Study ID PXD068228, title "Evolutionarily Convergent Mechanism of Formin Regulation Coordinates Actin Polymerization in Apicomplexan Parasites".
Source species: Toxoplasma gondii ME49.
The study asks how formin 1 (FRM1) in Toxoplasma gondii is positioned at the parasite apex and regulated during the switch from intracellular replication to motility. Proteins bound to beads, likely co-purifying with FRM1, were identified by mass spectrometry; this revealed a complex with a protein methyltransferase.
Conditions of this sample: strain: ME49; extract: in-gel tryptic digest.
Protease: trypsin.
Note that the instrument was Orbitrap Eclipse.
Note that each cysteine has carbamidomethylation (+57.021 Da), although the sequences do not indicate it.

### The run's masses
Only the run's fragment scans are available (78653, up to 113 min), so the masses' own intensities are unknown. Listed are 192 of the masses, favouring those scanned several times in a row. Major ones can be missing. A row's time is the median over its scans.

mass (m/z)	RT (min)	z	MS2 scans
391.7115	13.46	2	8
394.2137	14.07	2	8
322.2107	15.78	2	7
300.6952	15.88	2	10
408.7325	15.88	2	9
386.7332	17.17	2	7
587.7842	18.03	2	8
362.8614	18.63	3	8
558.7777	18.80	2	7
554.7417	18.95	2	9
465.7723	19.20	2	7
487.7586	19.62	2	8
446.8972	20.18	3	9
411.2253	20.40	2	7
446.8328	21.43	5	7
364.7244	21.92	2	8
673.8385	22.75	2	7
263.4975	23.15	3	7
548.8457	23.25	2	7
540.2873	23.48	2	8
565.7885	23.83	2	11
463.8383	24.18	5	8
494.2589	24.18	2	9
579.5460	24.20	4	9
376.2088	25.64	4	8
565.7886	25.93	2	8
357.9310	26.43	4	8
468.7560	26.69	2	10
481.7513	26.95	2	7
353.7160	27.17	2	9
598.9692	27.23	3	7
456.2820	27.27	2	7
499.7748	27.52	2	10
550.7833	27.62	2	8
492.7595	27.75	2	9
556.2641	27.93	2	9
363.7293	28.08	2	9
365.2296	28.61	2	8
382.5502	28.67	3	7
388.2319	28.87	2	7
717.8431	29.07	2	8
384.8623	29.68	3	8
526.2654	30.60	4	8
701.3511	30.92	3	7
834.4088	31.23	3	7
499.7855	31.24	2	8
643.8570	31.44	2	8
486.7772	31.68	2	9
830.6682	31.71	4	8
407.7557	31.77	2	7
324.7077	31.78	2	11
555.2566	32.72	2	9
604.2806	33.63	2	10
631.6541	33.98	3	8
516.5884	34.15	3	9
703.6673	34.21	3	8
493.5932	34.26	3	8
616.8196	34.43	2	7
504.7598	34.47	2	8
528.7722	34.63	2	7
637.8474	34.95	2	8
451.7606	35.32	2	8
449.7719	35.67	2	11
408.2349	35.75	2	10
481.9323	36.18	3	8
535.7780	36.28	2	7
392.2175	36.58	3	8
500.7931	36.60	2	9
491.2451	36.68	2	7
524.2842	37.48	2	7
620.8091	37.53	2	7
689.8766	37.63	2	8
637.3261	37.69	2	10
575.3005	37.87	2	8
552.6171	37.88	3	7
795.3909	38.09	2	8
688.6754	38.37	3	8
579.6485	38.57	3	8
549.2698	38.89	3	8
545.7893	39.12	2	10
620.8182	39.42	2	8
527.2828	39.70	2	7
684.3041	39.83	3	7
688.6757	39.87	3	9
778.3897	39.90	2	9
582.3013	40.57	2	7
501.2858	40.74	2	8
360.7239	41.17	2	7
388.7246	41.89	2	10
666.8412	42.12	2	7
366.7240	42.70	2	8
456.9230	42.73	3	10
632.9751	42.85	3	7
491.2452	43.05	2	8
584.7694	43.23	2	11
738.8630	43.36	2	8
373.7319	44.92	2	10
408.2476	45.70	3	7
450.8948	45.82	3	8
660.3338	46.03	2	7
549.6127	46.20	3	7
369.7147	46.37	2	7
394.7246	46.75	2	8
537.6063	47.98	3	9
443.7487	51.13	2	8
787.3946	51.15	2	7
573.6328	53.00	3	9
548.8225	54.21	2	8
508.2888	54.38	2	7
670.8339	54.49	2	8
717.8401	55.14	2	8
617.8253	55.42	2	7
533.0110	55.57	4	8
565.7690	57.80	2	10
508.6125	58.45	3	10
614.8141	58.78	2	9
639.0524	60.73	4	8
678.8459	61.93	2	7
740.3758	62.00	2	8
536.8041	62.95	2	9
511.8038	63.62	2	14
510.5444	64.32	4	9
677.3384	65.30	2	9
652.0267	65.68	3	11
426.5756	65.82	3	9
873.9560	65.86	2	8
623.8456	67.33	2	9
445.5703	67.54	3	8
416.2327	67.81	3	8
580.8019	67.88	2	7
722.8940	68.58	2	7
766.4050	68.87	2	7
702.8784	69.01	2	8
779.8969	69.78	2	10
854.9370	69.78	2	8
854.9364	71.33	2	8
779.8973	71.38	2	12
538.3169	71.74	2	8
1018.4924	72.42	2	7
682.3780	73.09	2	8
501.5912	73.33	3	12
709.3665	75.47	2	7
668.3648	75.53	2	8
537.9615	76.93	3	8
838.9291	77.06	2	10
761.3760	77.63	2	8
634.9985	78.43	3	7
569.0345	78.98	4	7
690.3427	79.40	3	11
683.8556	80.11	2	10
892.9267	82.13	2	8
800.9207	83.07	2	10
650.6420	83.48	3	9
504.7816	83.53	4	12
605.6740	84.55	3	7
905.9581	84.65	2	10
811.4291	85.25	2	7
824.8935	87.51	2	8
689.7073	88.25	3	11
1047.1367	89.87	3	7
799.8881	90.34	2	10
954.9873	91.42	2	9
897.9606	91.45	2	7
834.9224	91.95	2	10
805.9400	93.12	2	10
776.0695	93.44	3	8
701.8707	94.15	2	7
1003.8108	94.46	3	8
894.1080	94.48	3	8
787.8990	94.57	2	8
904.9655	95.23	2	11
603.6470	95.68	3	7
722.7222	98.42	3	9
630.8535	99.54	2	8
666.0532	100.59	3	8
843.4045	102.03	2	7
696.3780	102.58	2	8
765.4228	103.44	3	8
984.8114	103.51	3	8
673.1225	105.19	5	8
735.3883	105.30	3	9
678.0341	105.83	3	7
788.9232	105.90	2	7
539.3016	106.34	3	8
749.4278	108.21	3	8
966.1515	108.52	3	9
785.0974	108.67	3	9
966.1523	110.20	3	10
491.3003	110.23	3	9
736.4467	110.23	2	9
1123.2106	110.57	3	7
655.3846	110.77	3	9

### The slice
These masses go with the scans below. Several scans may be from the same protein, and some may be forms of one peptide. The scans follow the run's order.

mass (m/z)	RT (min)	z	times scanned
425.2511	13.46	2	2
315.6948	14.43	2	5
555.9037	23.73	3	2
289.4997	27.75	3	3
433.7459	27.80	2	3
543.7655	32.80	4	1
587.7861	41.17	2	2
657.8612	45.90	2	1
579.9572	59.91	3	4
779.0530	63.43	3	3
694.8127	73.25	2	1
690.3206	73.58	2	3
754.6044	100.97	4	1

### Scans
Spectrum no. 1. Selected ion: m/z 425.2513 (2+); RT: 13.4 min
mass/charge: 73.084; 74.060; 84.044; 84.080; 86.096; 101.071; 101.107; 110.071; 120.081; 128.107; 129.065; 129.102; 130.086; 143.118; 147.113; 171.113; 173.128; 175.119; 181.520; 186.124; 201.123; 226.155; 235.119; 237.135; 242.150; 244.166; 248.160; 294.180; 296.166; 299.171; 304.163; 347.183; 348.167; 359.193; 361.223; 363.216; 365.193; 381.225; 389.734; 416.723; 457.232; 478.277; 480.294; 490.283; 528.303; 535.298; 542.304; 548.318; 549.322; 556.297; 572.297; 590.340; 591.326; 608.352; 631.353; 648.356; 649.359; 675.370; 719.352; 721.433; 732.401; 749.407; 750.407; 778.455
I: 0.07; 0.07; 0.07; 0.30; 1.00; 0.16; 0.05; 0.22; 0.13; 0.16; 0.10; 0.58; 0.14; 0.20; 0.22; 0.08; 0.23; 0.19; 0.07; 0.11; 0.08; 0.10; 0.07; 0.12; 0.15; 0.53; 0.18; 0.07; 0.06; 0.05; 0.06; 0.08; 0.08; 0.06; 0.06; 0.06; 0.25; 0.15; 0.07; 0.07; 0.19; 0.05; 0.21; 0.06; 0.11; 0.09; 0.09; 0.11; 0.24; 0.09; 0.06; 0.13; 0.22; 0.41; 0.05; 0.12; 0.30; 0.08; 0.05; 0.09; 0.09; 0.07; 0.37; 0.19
Potential peptides:
  AGLQVHPK 99%
Protein: Apical complex lysine methyltransferase (TGME49_216080, A0A125YQK8)
Annotated peaks:
Imm-L/I	86.096
y1-18	129.102
y2	244.166
y5	608.352
Imm-K-17	84.080
int. QVH	365.193
Imm-H	110.071
y5-17	591.326
y1	147.113
y4	480.294
y7	778.455
a2	101.071
y3	381.225
b3	242.150
y1-17	130.086
b2	129.065
y2-18	226.155
y6	721.433
Imm-Q-17	84.044
y7^2+	389.734
y3-18	363.216
y5-17^2+	296.166
y6^2+	361.223
Imm-K	101.107
int. GLQ	299.171
int. LQVH	478.277

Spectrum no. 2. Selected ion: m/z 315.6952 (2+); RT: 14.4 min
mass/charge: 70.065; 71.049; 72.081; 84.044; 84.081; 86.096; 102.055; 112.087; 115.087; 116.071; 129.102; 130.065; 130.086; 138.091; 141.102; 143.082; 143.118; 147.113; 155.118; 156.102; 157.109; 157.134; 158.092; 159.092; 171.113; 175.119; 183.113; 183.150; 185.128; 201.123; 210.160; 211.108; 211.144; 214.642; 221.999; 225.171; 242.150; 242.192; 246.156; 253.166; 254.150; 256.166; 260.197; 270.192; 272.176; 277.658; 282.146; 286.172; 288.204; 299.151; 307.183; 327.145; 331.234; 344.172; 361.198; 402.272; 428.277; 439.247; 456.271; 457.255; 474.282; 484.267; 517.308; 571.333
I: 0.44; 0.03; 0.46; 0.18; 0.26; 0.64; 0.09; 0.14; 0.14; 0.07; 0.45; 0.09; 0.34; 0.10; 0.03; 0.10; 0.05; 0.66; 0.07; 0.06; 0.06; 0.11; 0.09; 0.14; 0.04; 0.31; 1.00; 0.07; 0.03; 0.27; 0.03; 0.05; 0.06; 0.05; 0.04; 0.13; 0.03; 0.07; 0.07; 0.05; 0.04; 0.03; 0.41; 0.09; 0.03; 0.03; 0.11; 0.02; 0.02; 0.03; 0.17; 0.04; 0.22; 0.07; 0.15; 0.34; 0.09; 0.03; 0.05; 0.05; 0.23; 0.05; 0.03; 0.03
Potential peptides: none found

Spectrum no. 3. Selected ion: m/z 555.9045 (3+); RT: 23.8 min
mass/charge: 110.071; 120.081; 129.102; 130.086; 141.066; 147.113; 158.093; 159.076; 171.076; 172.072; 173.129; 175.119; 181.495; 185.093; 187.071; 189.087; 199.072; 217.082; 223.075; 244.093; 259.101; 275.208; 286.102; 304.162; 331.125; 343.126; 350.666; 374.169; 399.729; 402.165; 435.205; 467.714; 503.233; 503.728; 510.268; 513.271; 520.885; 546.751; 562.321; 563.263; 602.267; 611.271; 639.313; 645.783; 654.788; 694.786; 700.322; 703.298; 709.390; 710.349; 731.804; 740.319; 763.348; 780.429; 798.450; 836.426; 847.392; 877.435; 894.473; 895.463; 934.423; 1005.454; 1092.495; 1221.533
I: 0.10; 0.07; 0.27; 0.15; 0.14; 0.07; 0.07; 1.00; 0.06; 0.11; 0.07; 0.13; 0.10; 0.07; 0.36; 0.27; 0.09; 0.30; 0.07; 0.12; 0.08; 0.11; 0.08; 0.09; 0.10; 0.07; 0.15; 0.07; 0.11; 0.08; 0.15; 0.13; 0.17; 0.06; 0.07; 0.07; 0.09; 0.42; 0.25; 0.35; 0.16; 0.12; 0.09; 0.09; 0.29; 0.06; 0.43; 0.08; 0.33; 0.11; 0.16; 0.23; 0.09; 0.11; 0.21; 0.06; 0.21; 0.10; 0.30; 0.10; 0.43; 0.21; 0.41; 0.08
Potential peptides:
  DAGNSESASFHQMER 99%
Protein: Apical complex lysine methyltransferase (TGME49_216080, A0A125YQK8)
Annotated peaks:
a2	159.076
y7	934.423
y5	700.322
y9^2+	546.751
y9	1092.495
b2	187.071
y4	563.263
y11^2+	654.788
y13^2+	740.319
y8	1005.454
y6	847.392
y8^2+	503.233
y13-17^2+	731.804
y10-18^2+	602.267
y5^2+	350.666
y3	435.205
y1	175.119
y7^2+	467.714
y10^2+	611.271
b3	244.093
int. GN	172.072
Imm-H	110.071
y2	304.162
y11-18^2+	645.783
y12-17^2+	703.298
y10	1221.533
Imm-F	120.081
y1-17	158.093
Probably mixed in: SENAFSTGAVK/2 at m/z 555.78, with y1 147.113, b2 217.082, b3 331.125, b4 402.165, y6 562.321, y7 709.390, y8 780.429, y9 894.473

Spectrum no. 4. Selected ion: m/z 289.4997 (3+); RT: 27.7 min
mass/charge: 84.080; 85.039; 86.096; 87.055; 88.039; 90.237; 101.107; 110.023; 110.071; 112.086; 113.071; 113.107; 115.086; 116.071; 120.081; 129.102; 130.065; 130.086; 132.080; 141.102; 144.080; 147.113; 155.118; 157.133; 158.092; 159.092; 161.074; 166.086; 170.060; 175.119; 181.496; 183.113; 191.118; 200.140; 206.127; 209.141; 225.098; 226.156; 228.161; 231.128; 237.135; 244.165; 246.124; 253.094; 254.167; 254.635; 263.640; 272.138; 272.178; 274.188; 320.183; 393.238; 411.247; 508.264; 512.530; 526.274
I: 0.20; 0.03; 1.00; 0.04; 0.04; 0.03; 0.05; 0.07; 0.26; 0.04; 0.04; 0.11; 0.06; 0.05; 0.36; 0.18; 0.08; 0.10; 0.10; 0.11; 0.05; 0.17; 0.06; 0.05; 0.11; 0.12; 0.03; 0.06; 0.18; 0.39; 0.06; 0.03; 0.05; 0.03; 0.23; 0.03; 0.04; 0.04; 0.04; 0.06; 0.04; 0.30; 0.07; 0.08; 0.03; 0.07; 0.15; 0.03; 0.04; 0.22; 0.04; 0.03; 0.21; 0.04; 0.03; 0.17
Potential peptides:
  NLLDHVR 99%
Protein: Apical complex lysine methyltransferase (TGME49_216080, A0A125YQK8)
Annotated peaks:
Imm-L/I	86.096
y1	175.119
Imm-H	110.071
y3^2+	206.127
y2	274.188
y3	411.247
y4	526.274
y4^2+	263.640
y1-17	158.092
int. DH	253.094
y4-18^2+	254.635
y5^2+	320.183
Imm-R-17	112.086
a1	87.055
int. HV	237.135
y4-18	508.264
int. DH-28	225.098
Imm-D	88.039
int. HV-28	209.141
a2	200.140
y3-18	393.238

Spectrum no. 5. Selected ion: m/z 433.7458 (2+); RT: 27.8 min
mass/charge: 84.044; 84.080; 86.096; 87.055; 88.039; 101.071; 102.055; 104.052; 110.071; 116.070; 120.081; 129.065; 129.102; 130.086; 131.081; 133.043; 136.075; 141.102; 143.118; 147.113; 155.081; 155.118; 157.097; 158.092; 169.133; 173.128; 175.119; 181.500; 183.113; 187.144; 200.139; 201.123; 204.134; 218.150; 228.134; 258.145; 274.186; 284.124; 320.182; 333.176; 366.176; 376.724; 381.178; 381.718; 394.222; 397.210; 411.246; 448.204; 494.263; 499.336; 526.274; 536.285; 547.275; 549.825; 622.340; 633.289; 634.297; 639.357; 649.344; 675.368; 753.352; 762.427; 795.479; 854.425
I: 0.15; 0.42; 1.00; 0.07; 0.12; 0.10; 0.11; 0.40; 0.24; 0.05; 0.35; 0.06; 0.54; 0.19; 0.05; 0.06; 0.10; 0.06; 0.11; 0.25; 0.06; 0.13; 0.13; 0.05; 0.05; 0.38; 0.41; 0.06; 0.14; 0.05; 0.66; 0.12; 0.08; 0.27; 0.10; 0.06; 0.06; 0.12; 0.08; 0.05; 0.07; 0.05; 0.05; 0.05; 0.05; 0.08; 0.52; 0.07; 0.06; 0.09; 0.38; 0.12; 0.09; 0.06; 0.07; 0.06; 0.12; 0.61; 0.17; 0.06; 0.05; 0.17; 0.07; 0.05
The same neutral mass as scan 4, in a different charge state and at about the same time. Shared peaks include scan 4's y1, y2, y3, y4 and y5^2+.
Potential peptides:
  NLLDHVR 99%
Protein: Apical complex lysine methyltransferase (TGME49_216080, A0A125YQK8)
Annotated peaks:
Imm-L/I	86.096
a2	200.139
y5	639.357
y3	411.246
y1	175.119
y4	526.274
Imm-H	110.071
Imm-D	88.039
b2	228.134
y5^2+	320.182
a1	87.055
int. LDH	366.176
y2	274.186
y3-17	394.222
y6^2+	376.724
y1-17	158.092

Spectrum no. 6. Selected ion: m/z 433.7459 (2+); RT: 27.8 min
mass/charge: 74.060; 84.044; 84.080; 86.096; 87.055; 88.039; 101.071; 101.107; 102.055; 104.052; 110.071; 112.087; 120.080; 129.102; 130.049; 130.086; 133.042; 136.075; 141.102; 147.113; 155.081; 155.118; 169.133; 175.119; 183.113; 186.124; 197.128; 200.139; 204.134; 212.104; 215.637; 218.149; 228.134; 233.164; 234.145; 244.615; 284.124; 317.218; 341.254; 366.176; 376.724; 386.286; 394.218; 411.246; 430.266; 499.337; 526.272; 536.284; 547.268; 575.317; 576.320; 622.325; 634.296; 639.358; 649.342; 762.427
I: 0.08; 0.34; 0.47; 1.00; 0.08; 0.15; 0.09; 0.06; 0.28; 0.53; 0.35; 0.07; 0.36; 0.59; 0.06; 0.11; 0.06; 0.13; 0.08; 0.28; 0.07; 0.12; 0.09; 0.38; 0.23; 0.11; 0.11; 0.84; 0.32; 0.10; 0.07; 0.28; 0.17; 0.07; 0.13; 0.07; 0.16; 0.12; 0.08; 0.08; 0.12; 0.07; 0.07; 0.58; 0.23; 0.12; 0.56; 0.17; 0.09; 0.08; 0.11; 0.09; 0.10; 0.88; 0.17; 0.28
Same neutral mass as scan 4, in a different charge state and at about the same time. Shared peaks include that scan's y1, y3 and y4.
Potential peptides:
  NLLDHVR 98%
Protein: Apical complex lysine methyltransferase (TGME49_216080, A0A125YQK8)
Annotated peaks:
Imm-L/I	86.096
y5	639.358
a2	200.139
y3	411.246
y4	526.272
y1	175.119
Imm-H	110.071
b2	228.134
Imm-D	88.039
y6^2+	376.724
y5-17	622.325
a1	87.055
int. LDH	366.176
y3-17	394.218
Imm-R-17	112.087

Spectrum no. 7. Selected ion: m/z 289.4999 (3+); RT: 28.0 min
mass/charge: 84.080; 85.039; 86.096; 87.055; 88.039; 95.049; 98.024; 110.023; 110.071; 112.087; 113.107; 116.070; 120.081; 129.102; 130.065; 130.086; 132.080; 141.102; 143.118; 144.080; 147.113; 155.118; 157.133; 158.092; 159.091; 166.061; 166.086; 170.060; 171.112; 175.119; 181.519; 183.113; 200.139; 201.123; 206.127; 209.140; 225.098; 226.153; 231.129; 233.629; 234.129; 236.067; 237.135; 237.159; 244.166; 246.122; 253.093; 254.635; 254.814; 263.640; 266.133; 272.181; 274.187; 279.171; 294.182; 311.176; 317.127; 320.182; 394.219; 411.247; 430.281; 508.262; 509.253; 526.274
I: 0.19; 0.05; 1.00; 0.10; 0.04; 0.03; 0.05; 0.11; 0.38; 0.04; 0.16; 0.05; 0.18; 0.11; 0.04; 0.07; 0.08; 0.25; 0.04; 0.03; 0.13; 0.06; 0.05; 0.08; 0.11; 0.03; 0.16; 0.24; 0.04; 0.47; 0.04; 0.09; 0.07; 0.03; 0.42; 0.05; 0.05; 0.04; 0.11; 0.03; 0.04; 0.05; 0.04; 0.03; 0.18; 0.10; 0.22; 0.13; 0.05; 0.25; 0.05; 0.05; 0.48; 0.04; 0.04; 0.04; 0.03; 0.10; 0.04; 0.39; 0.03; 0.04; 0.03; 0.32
The same precursor as scan 4 and at about the same time. Shared peaks include that scan's y1, y2, y3, y3^2+, y4, y4^2+ and y5^2+.
Potential peptides:
  NLLDHVR 99%
Protein: Apical complex lysine methyltransferase (TGME49_216080, A0A125YQK8)
Annotated peaks:
Imm-L/I	86.096
y2	274.187
y1	175.119
y3^2+	206.127
y3	411.247
Imm-H	110.071
y4	526.274
y4^2+	263.640
int. DH	253.093
y4-18^2+	254.635
y5^2+	320.182
a1	87.055
y1-17	158.092
a2	200.139
int. DH-28	225.098
int. HV-28	209.140
y3-17	394.219
y4-18	508.262
int. HV	237.135
Imm-R-17	112.087
y5-18^2+	311.176
Imm-D	88.039

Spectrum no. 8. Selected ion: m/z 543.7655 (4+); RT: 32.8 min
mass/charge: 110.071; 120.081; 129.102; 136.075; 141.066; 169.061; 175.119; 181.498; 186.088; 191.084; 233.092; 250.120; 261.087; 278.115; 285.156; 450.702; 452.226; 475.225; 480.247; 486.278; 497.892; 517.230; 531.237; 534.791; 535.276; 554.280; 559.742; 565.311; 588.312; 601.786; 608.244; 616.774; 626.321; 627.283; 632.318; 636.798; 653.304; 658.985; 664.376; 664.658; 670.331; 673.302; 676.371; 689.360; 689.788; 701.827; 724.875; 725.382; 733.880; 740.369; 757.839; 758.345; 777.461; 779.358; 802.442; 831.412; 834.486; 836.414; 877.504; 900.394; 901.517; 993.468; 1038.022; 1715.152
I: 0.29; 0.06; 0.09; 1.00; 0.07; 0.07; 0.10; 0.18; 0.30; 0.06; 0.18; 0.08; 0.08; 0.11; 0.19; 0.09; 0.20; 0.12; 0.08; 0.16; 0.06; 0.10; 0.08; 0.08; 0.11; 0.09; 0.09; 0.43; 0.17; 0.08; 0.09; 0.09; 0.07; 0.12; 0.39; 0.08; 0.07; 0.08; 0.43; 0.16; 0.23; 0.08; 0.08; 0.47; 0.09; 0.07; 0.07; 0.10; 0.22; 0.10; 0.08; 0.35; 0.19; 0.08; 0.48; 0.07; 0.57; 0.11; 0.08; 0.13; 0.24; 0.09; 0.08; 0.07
Potential peptides:
  YNSFGHHTEQHGLVLYNR 99%
Protein: Apical complex lysine methyltransferase (TGME49_216080, A0A125YQK8)
Annotated peaks:
Imm-Y	136.075
y7	834.486
y5	664.376
y4	565.311
y16^3+	632.318
Imm-H	110.071
y17^3+	670.331
y12^2+	733.880
y3	452.226
y6	777.461
y8^2+	486.278
b2	278.115
y13^3+	535.276
y1	175.119
y12-18^2+ isotope	725.382
b12-17^2+	689.788
y14^3+	554.280
b2-17	261.087
a2	250.120
y12-18^2+	724.875
Imm-F	120.081

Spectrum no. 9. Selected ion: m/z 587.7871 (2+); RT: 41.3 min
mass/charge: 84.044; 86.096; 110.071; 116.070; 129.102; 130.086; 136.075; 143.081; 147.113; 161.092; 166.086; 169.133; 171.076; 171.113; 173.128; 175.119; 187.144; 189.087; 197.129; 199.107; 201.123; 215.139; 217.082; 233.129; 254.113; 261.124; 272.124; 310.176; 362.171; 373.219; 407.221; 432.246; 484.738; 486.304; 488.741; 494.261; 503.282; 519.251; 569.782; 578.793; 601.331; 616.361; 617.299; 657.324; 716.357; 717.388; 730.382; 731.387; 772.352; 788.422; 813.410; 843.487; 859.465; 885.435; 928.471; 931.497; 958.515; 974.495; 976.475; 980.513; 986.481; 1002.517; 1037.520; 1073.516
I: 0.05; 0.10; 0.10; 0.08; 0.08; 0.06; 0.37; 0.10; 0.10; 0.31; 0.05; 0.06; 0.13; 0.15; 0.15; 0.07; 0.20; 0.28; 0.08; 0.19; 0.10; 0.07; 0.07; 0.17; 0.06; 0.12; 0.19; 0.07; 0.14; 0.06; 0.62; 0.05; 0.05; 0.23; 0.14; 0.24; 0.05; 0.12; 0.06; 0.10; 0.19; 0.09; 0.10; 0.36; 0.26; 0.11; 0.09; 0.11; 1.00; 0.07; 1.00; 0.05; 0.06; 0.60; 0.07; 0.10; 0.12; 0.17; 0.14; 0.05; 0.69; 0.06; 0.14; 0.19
Potential peptides:
  TSTLDYSPYK 99%
Protein: Apical complex lysine methyltransferase (TGME49_216080, A0A125YQK8)
Annotated peaks:
y6	772.352
y8	986.481
y7	885.435
Imm-Y	136.075
y5	657.324
a2	161.092
b2	189.087
y4	494.261
int. TL-28	187.144
y9	1073.516
b3-18	272.124
int. PY-28	233.129
b2-18	171.076
int. PY	261.124
y1	147.113
Imm-L/I	86.096
int. TL-18	197.129
y1-18	129.102
y2	310.176
int. TL	215.139
y1-17	130.086
y8-18^2+	484.738
Probably mixed in: SLDAATQELAR/2 at m/z 587.81, with y1 175.119, b2 201.123, y6 717.388, y7 788.422, y8 859.465, y9 974.495

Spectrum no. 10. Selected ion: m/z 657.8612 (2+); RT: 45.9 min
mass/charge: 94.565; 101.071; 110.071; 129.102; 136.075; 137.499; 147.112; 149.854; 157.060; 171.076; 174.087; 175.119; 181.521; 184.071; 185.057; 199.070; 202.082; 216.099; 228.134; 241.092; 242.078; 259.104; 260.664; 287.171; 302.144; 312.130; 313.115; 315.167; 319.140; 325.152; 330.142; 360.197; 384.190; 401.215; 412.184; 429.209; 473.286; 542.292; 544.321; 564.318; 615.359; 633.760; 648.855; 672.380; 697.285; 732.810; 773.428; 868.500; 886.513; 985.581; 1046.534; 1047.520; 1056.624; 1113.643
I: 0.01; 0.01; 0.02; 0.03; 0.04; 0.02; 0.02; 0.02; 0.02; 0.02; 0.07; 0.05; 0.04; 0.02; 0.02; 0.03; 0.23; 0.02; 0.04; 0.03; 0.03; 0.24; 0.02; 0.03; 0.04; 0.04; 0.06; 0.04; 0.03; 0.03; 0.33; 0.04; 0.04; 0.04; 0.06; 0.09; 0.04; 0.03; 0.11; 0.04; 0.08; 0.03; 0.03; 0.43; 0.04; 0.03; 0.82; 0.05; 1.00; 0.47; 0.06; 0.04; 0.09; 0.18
Potential peptides:
  NSGAVLTGAALGGAR 99%
Protein: Apical complex lysine methyltransferase (TGME49_216080, A0A125YQK8)
Annotated peaks:
y10	886.513
y9	773.428
y11	985.581
y8	672.380
b4	330.142
b3	259.104
b2	202.082
y13	1113.643
y6	544.321
b5	429.209
y12	1056.624
y7	615.359
a2	174.087
b4-17	313.115
b5-17	412.184
y10-18	868.500
y1	175.119
y5	473.286
b4-18	312.130
a5	401.215
int. SGAV	315.167
int. GAV	228.134
y4	360.197
a4	302.144
prec-18^2+	648.855
b3-17	242.078
b3-18	241.092
b6	542.292
int. SGA	216.099
b2-18	184.071
b2-17	185.057

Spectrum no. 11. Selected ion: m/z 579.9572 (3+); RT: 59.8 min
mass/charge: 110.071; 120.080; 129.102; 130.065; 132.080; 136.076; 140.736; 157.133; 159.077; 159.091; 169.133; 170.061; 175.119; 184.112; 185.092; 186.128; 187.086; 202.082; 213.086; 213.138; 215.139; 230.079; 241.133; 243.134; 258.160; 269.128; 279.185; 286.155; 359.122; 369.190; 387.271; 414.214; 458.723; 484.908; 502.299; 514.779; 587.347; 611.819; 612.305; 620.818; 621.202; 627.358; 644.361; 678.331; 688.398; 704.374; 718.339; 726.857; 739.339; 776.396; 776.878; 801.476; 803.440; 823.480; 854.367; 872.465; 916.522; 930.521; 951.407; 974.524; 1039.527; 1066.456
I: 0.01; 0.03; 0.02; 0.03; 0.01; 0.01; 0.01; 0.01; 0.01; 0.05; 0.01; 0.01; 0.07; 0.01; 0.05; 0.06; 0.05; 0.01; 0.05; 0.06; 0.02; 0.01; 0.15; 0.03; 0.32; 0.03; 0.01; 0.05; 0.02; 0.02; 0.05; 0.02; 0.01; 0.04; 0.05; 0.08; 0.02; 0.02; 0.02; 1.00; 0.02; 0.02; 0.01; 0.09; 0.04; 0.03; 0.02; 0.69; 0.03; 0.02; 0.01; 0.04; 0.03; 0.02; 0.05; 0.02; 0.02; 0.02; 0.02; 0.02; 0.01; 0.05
Potential peptides:
  WVPDPDRAPSDDVLR 99%
Protein: Apical complex lysine methyltransferase (TGME49_216080, A0A125YQK8)
Annotated peaks:
y11^2+	620.818
y13^2+	726.857
a2	258.160
y12^2+	678.331
y9^2+	514.779
y1	175.119
Imm-W	159.091
y3	387.271
y4	502.299
b2	286.155
int. PS	185.092
int. PD	213.086
y13^3+	484.908
y14^2+	776.396
y13-17^2+	718.339
y11-17^2+	612.305
int. PDR	369.190
y11-18^2+	611.819
Probably mixed in: NDELTLEGIR/2 at m/z 580.30, with b2 230.079, b3 359.122, y5 587.347, y6 688.398, y8 930.521

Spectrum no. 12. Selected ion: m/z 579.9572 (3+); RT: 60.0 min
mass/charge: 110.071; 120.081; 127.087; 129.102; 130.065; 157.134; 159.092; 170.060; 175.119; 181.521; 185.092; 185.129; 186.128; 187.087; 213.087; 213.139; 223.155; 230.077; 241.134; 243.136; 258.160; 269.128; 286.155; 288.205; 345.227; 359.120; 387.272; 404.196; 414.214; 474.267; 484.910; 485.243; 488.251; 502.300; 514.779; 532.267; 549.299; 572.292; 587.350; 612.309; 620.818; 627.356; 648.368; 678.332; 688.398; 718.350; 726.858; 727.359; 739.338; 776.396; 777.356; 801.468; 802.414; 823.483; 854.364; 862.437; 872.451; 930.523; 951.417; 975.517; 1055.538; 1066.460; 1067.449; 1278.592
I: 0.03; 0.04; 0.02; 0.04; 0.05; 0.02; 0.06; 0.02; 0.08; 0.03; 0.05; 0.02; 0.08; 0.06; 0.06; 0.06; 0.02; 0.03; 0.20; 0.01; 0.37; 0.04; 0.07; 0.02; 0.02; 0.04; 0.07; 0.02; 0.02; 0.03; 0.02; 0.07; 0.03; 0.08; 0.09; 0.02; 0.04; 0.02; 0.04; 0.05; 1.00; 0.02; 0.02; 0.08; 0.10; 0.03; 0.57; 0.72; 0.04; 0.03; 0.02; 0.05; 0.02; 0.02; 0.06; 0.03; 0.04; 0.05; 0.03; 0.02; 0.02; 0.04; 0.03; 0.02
The same precursor as scan 11 and at about the same time. Shared peaks include scan 11's y3, y4, y9^2+, y11^2+, y12^2+, y13^2+, y13^3+ and y14^2+.
Potential peptides:
  WVPDPDRAPSDDVLR 99%
Protein: Apical complex lysine methyltransferase (TGME49_216080, A0A125YQK8)
Annotated peaks:
y11^2+	620.818
y13^2+ isotope	727.359
y13^2+	726.858
a2	258.160
y9^2+	514.779
y1	175.119
y12^2+	678.332
y4	502.300
b2	286.155
y3	387.272
int. PD	213.087
Imm-W	159.092
int. PS	185.092
y11-17^2+	612.309
y8	872.451
y13-17^2+	718.350
y14^2+	776.396
y13^3+	484.910
y10^2+	572.292
y2	288.205
Probably mixed in: NDELTLEGIR/2 at m/z 580.30, with b2 230.077, y3 345.227, b3 359.120, y4 474.267, y5 587.350, y6 688.398, y8 930.523

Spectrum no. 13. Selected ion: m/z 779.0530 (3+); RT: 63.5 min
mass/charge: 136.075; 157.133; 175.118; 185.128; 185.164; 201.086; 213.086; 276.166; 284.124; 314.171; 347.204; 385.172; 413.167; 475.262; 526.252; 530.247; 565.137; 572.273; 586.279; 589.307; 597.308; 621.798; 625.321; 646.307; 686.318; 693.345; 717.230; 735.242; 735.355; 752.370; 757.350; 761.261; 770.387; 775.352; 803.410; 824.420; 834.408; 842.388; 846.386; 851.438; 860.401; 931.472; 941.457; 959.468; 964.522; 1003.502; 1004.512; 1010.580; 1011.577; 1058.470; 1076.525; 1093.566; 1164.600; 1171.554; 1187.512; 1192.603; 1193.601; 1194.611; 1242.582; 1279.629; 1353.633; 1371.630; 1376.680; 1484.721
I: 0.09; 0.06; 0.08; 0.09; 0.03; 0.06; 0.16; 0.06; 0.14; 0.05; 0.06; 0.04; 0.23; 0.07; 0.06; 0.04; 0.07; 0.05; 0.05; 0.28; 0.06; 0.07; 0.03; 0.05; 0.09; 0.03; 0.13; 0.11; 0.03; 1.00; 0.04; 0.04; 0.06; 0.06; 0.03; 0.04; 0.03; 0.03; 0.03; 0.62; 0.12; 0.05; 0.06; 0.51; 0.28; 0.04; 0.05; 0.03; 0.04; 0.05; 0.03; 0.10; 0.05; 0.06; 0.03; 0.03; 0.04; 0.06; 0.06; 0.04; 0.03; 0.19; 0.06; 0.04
Potential peptides:
  LAETDKSDVPDAELVYNQATR 99%
Protein: Apical complex lysine methyltransferase (TGME49_216080, A0A125YQK8)
Annotated peaks:
y6	752.370
y7	851.438
b9	959.468
y5	589.307
y8	964.522
int. PDAE	413.167
b13	1371.630
int. PD	213.086
int. PDA	284.124
b8	860.401
y9	1093.566
Imm-Y	136.075
b13^2+	686.318
b2	185.128
y1	175.118
y4	475.262
b12^2+	621.798
b11	1171.554
a2	157.133
int. PDAEL	526.252
b9-18	941.457
b12	1242.582
y2	276.166
y12	1376.680
int. AE	201.086
y3	347.204
b3	314.171
b11^2+	586.279
a9	931.472
y10	1164.600
y11	1279.629
b14	1484.721
b5	530.247
y7-17	834.408
b8-18	842.388
int. PDAELV	625.321

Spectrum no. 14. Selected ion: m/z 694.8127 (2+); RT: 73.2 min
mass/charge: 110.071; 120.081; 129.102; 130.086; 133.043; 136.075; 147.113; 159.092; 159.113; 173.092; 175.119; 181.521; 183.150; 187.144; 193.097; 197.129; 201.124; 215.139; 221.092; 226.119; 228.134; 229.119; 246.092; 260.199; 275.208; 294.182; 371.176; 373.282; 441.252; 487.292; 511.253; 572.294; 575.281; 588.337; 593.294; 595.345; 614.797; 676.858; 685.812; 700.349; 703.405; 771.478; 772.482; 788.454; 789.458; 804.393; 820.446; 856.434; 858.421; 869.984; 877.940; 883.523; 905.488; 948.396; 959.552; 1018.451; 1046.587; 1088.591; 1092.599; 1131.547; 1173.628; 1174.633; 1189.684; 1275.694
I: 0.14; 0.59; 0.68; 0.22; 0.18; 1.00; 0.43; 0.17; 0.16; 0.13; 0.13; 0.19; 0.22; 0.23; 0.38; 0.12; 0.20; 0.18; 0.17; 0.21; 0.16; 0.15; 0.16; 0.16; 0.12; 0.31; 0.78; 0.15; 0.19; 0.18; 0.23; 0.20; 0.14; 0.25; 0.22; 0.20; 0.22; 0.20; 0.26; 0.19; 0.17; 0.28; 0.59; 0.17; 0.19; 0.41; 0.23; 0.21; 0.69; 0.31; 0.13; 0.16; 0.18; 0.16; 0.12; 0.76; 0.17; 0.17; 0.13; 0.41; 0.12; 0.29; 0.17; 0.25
Potential peptides:
  CPLCGTGAMFFK 99%
Protein: Apical complex lysine methyltransferase (TGME49_216080, A0A125YQK8)
Annotated peaks:
b3	371.176
y9	1018.451
y8	858.421
y1-18	129.102
Imm-F	120.081
y1	147.113
y10	1131.547
y2	294.182
prec-18^2+	685.812
y1-17	130.086
y11^2+	614.797
y4	572.294
y6	700.349
y3	441.252
a1	133.043

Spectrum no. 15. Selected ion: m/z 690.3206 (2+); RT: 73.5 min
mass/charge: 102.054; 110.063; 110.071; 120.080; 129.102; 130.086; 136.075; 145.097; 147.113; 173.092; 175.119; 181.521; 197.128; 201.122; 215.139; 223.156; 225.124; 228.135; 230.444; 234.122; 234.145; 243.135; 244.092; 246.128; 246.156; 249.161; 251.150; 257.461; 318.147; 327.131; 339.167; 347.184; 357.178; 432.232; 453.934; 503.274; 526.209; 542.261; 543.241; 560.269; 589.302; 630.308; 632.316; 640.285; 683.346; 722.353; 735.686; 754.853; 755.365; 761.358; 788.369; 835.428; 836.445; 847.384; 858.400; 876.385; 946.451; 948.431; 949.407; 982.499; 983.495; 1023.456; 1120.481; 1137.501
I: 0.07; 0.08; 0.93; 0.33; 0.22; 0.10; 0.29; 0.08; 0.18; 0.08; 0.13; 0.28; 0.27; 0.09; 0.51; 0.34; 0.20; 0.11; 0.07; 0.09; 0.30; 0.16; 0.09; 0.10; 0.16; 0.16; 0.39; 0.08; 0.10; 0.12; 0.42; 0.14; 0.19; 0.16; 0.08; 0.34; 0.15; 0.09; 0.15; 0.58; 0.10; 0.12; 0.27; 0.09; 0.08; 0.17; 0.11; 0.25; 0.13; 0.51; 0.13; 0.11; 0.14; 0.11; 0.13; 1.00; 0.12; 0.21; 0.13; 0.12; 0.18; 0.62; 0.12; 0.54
Potential peptides:
  ELNFDEEAWAR 90%
Protein: Apical complex lysine methyltransferase (TGME49_216080, A0A125YQK8)
Annotated peaks:
y7	876.385
y8	1023.456
y9	1137.501
a2	215.139
y6	761.358
b3-18	339.167
y4	503.274
Imm-F	120.080
y5	632.316
b2-18	225.124
b3	357.178
y3	432.232
b2	243.135
y2	246.156
y1	175.119
y9-17	1120.481
int. LN	228.135
a1	102.054

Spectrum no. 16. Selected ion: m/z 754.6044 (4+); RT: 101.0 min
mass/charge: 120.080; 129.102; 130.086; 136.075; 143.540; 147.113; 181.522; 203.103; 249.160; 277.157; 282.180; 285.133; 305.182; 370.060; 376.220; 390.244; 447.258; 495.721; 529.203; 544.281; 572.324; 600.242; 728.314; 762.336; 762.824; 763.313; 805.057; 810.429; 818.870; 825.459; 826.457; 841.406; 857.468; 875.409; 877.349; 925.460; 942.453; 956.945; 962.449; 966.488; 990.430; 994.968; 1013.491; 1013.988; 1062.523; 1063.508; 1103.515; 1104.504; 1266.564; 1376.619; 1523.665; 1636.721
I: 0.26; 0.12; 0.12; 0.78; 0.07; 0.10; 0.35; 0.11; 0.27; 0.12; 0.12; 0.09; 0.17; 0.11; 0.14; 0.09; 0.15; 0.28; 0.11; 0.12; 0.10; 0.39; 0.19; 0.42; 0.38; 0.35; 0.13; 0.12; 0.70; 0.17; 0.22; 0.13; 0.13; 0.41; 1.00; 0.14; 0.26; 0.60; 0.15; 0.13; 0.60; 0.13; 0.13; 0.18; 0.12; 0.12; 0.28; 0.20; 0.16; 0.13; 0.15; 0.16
Potential peptides:
  HFEDAYNLLYILCGEDHDYTVAAGTK 99%
Protein: Apical complex lysine methyltransferase (TGME49_216080, A0A125YQK8)
Annotated peaks:
b7	877.349
Imm-Y	136.075
y15^2+	818.870
y17^2+	956.945
b8	990.430
y14^2+	762.336
y16^2+	875.409
b5	600.242
b6	763.313
b9	1103.515
b8^2+	495.721
int. LY-28	249.160
Imm-F	120.080
y18^2+ isotope	1013.988
y3	305.182
y15	1636.721
b10	1266.564
y5	447.258
y14	1523.665
y9	925.460
y4	376.220
y18^2+	1013.491
int. LY	277.157
y10	1062.523
y1-18	129.102
y1-17	130.086
y8	810.429
b4	529.203
y1	147.113
b2	285.133

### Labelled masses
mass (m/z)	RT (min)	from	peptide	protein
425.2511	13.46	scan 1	AGLQVHPK	Apical complex lysine methyltransferase (A0A125YQK8)
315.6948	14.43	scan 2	unknown	-
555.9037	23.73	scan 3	DAGNSESASFHQMER	Apical complex lysine methyltransferase (A0A125YQK8)
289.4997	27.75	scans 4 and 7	NLLDHVR	Apical complex lysine methyltransferase (A0A125YQK8)
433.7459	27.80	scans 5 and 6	NLLDHVR	Apical complex lysine methyltransferase (A0A125YQK8)
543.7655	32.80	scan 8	YNSFGHHTEQHGLVLYNR	Apical complex lysine methyltransferase (A0A125YQK8)
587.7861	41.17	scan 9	TSTLDYSPYK	Apical complex lysine methyltransferase (A0A125YQK8)
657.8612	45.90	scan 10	NSGAVLTGAALGGAR	Apical complex lysine methyltransferase (A0A125YQK8)
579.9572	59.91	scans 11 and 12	WVPDPDRAPSDDVLR	Apical complex lysine methyltransferase (A0A125YQK8)
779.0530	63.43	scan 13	LAETDKSDVPDAELVYNQATR	Apical complex lysine methyltransferase (A0A125YQK8)
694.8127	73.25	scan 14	CPLCGTGAMFFK	Apical complex lysine methyltransferase (A0A125YQK8)
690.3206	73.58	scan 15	ELNFDEEAWAR	Apical complex lysine methyltransferase (A0A125YQK8)
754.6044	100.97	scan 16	HFEDAYNLLYILCGEDHDYTVAAGTK	Apical complex lysine methyltransferase (A0A125YQK8)

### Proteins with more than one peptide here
- Scans 1, 3, 4, 5, 6, 7, 8, 9, 10, 11, 12, 13, 14, 15 and 16: 11 peptides of Apical complex lysine methyltransferase (TGME49_216080, A0A125YQK8). These scans cover residues 13-34, 62-82, 387-401, 406-413, 424-441, 522-533, 570-590, 611-625 and 673-698 of its 709 residues.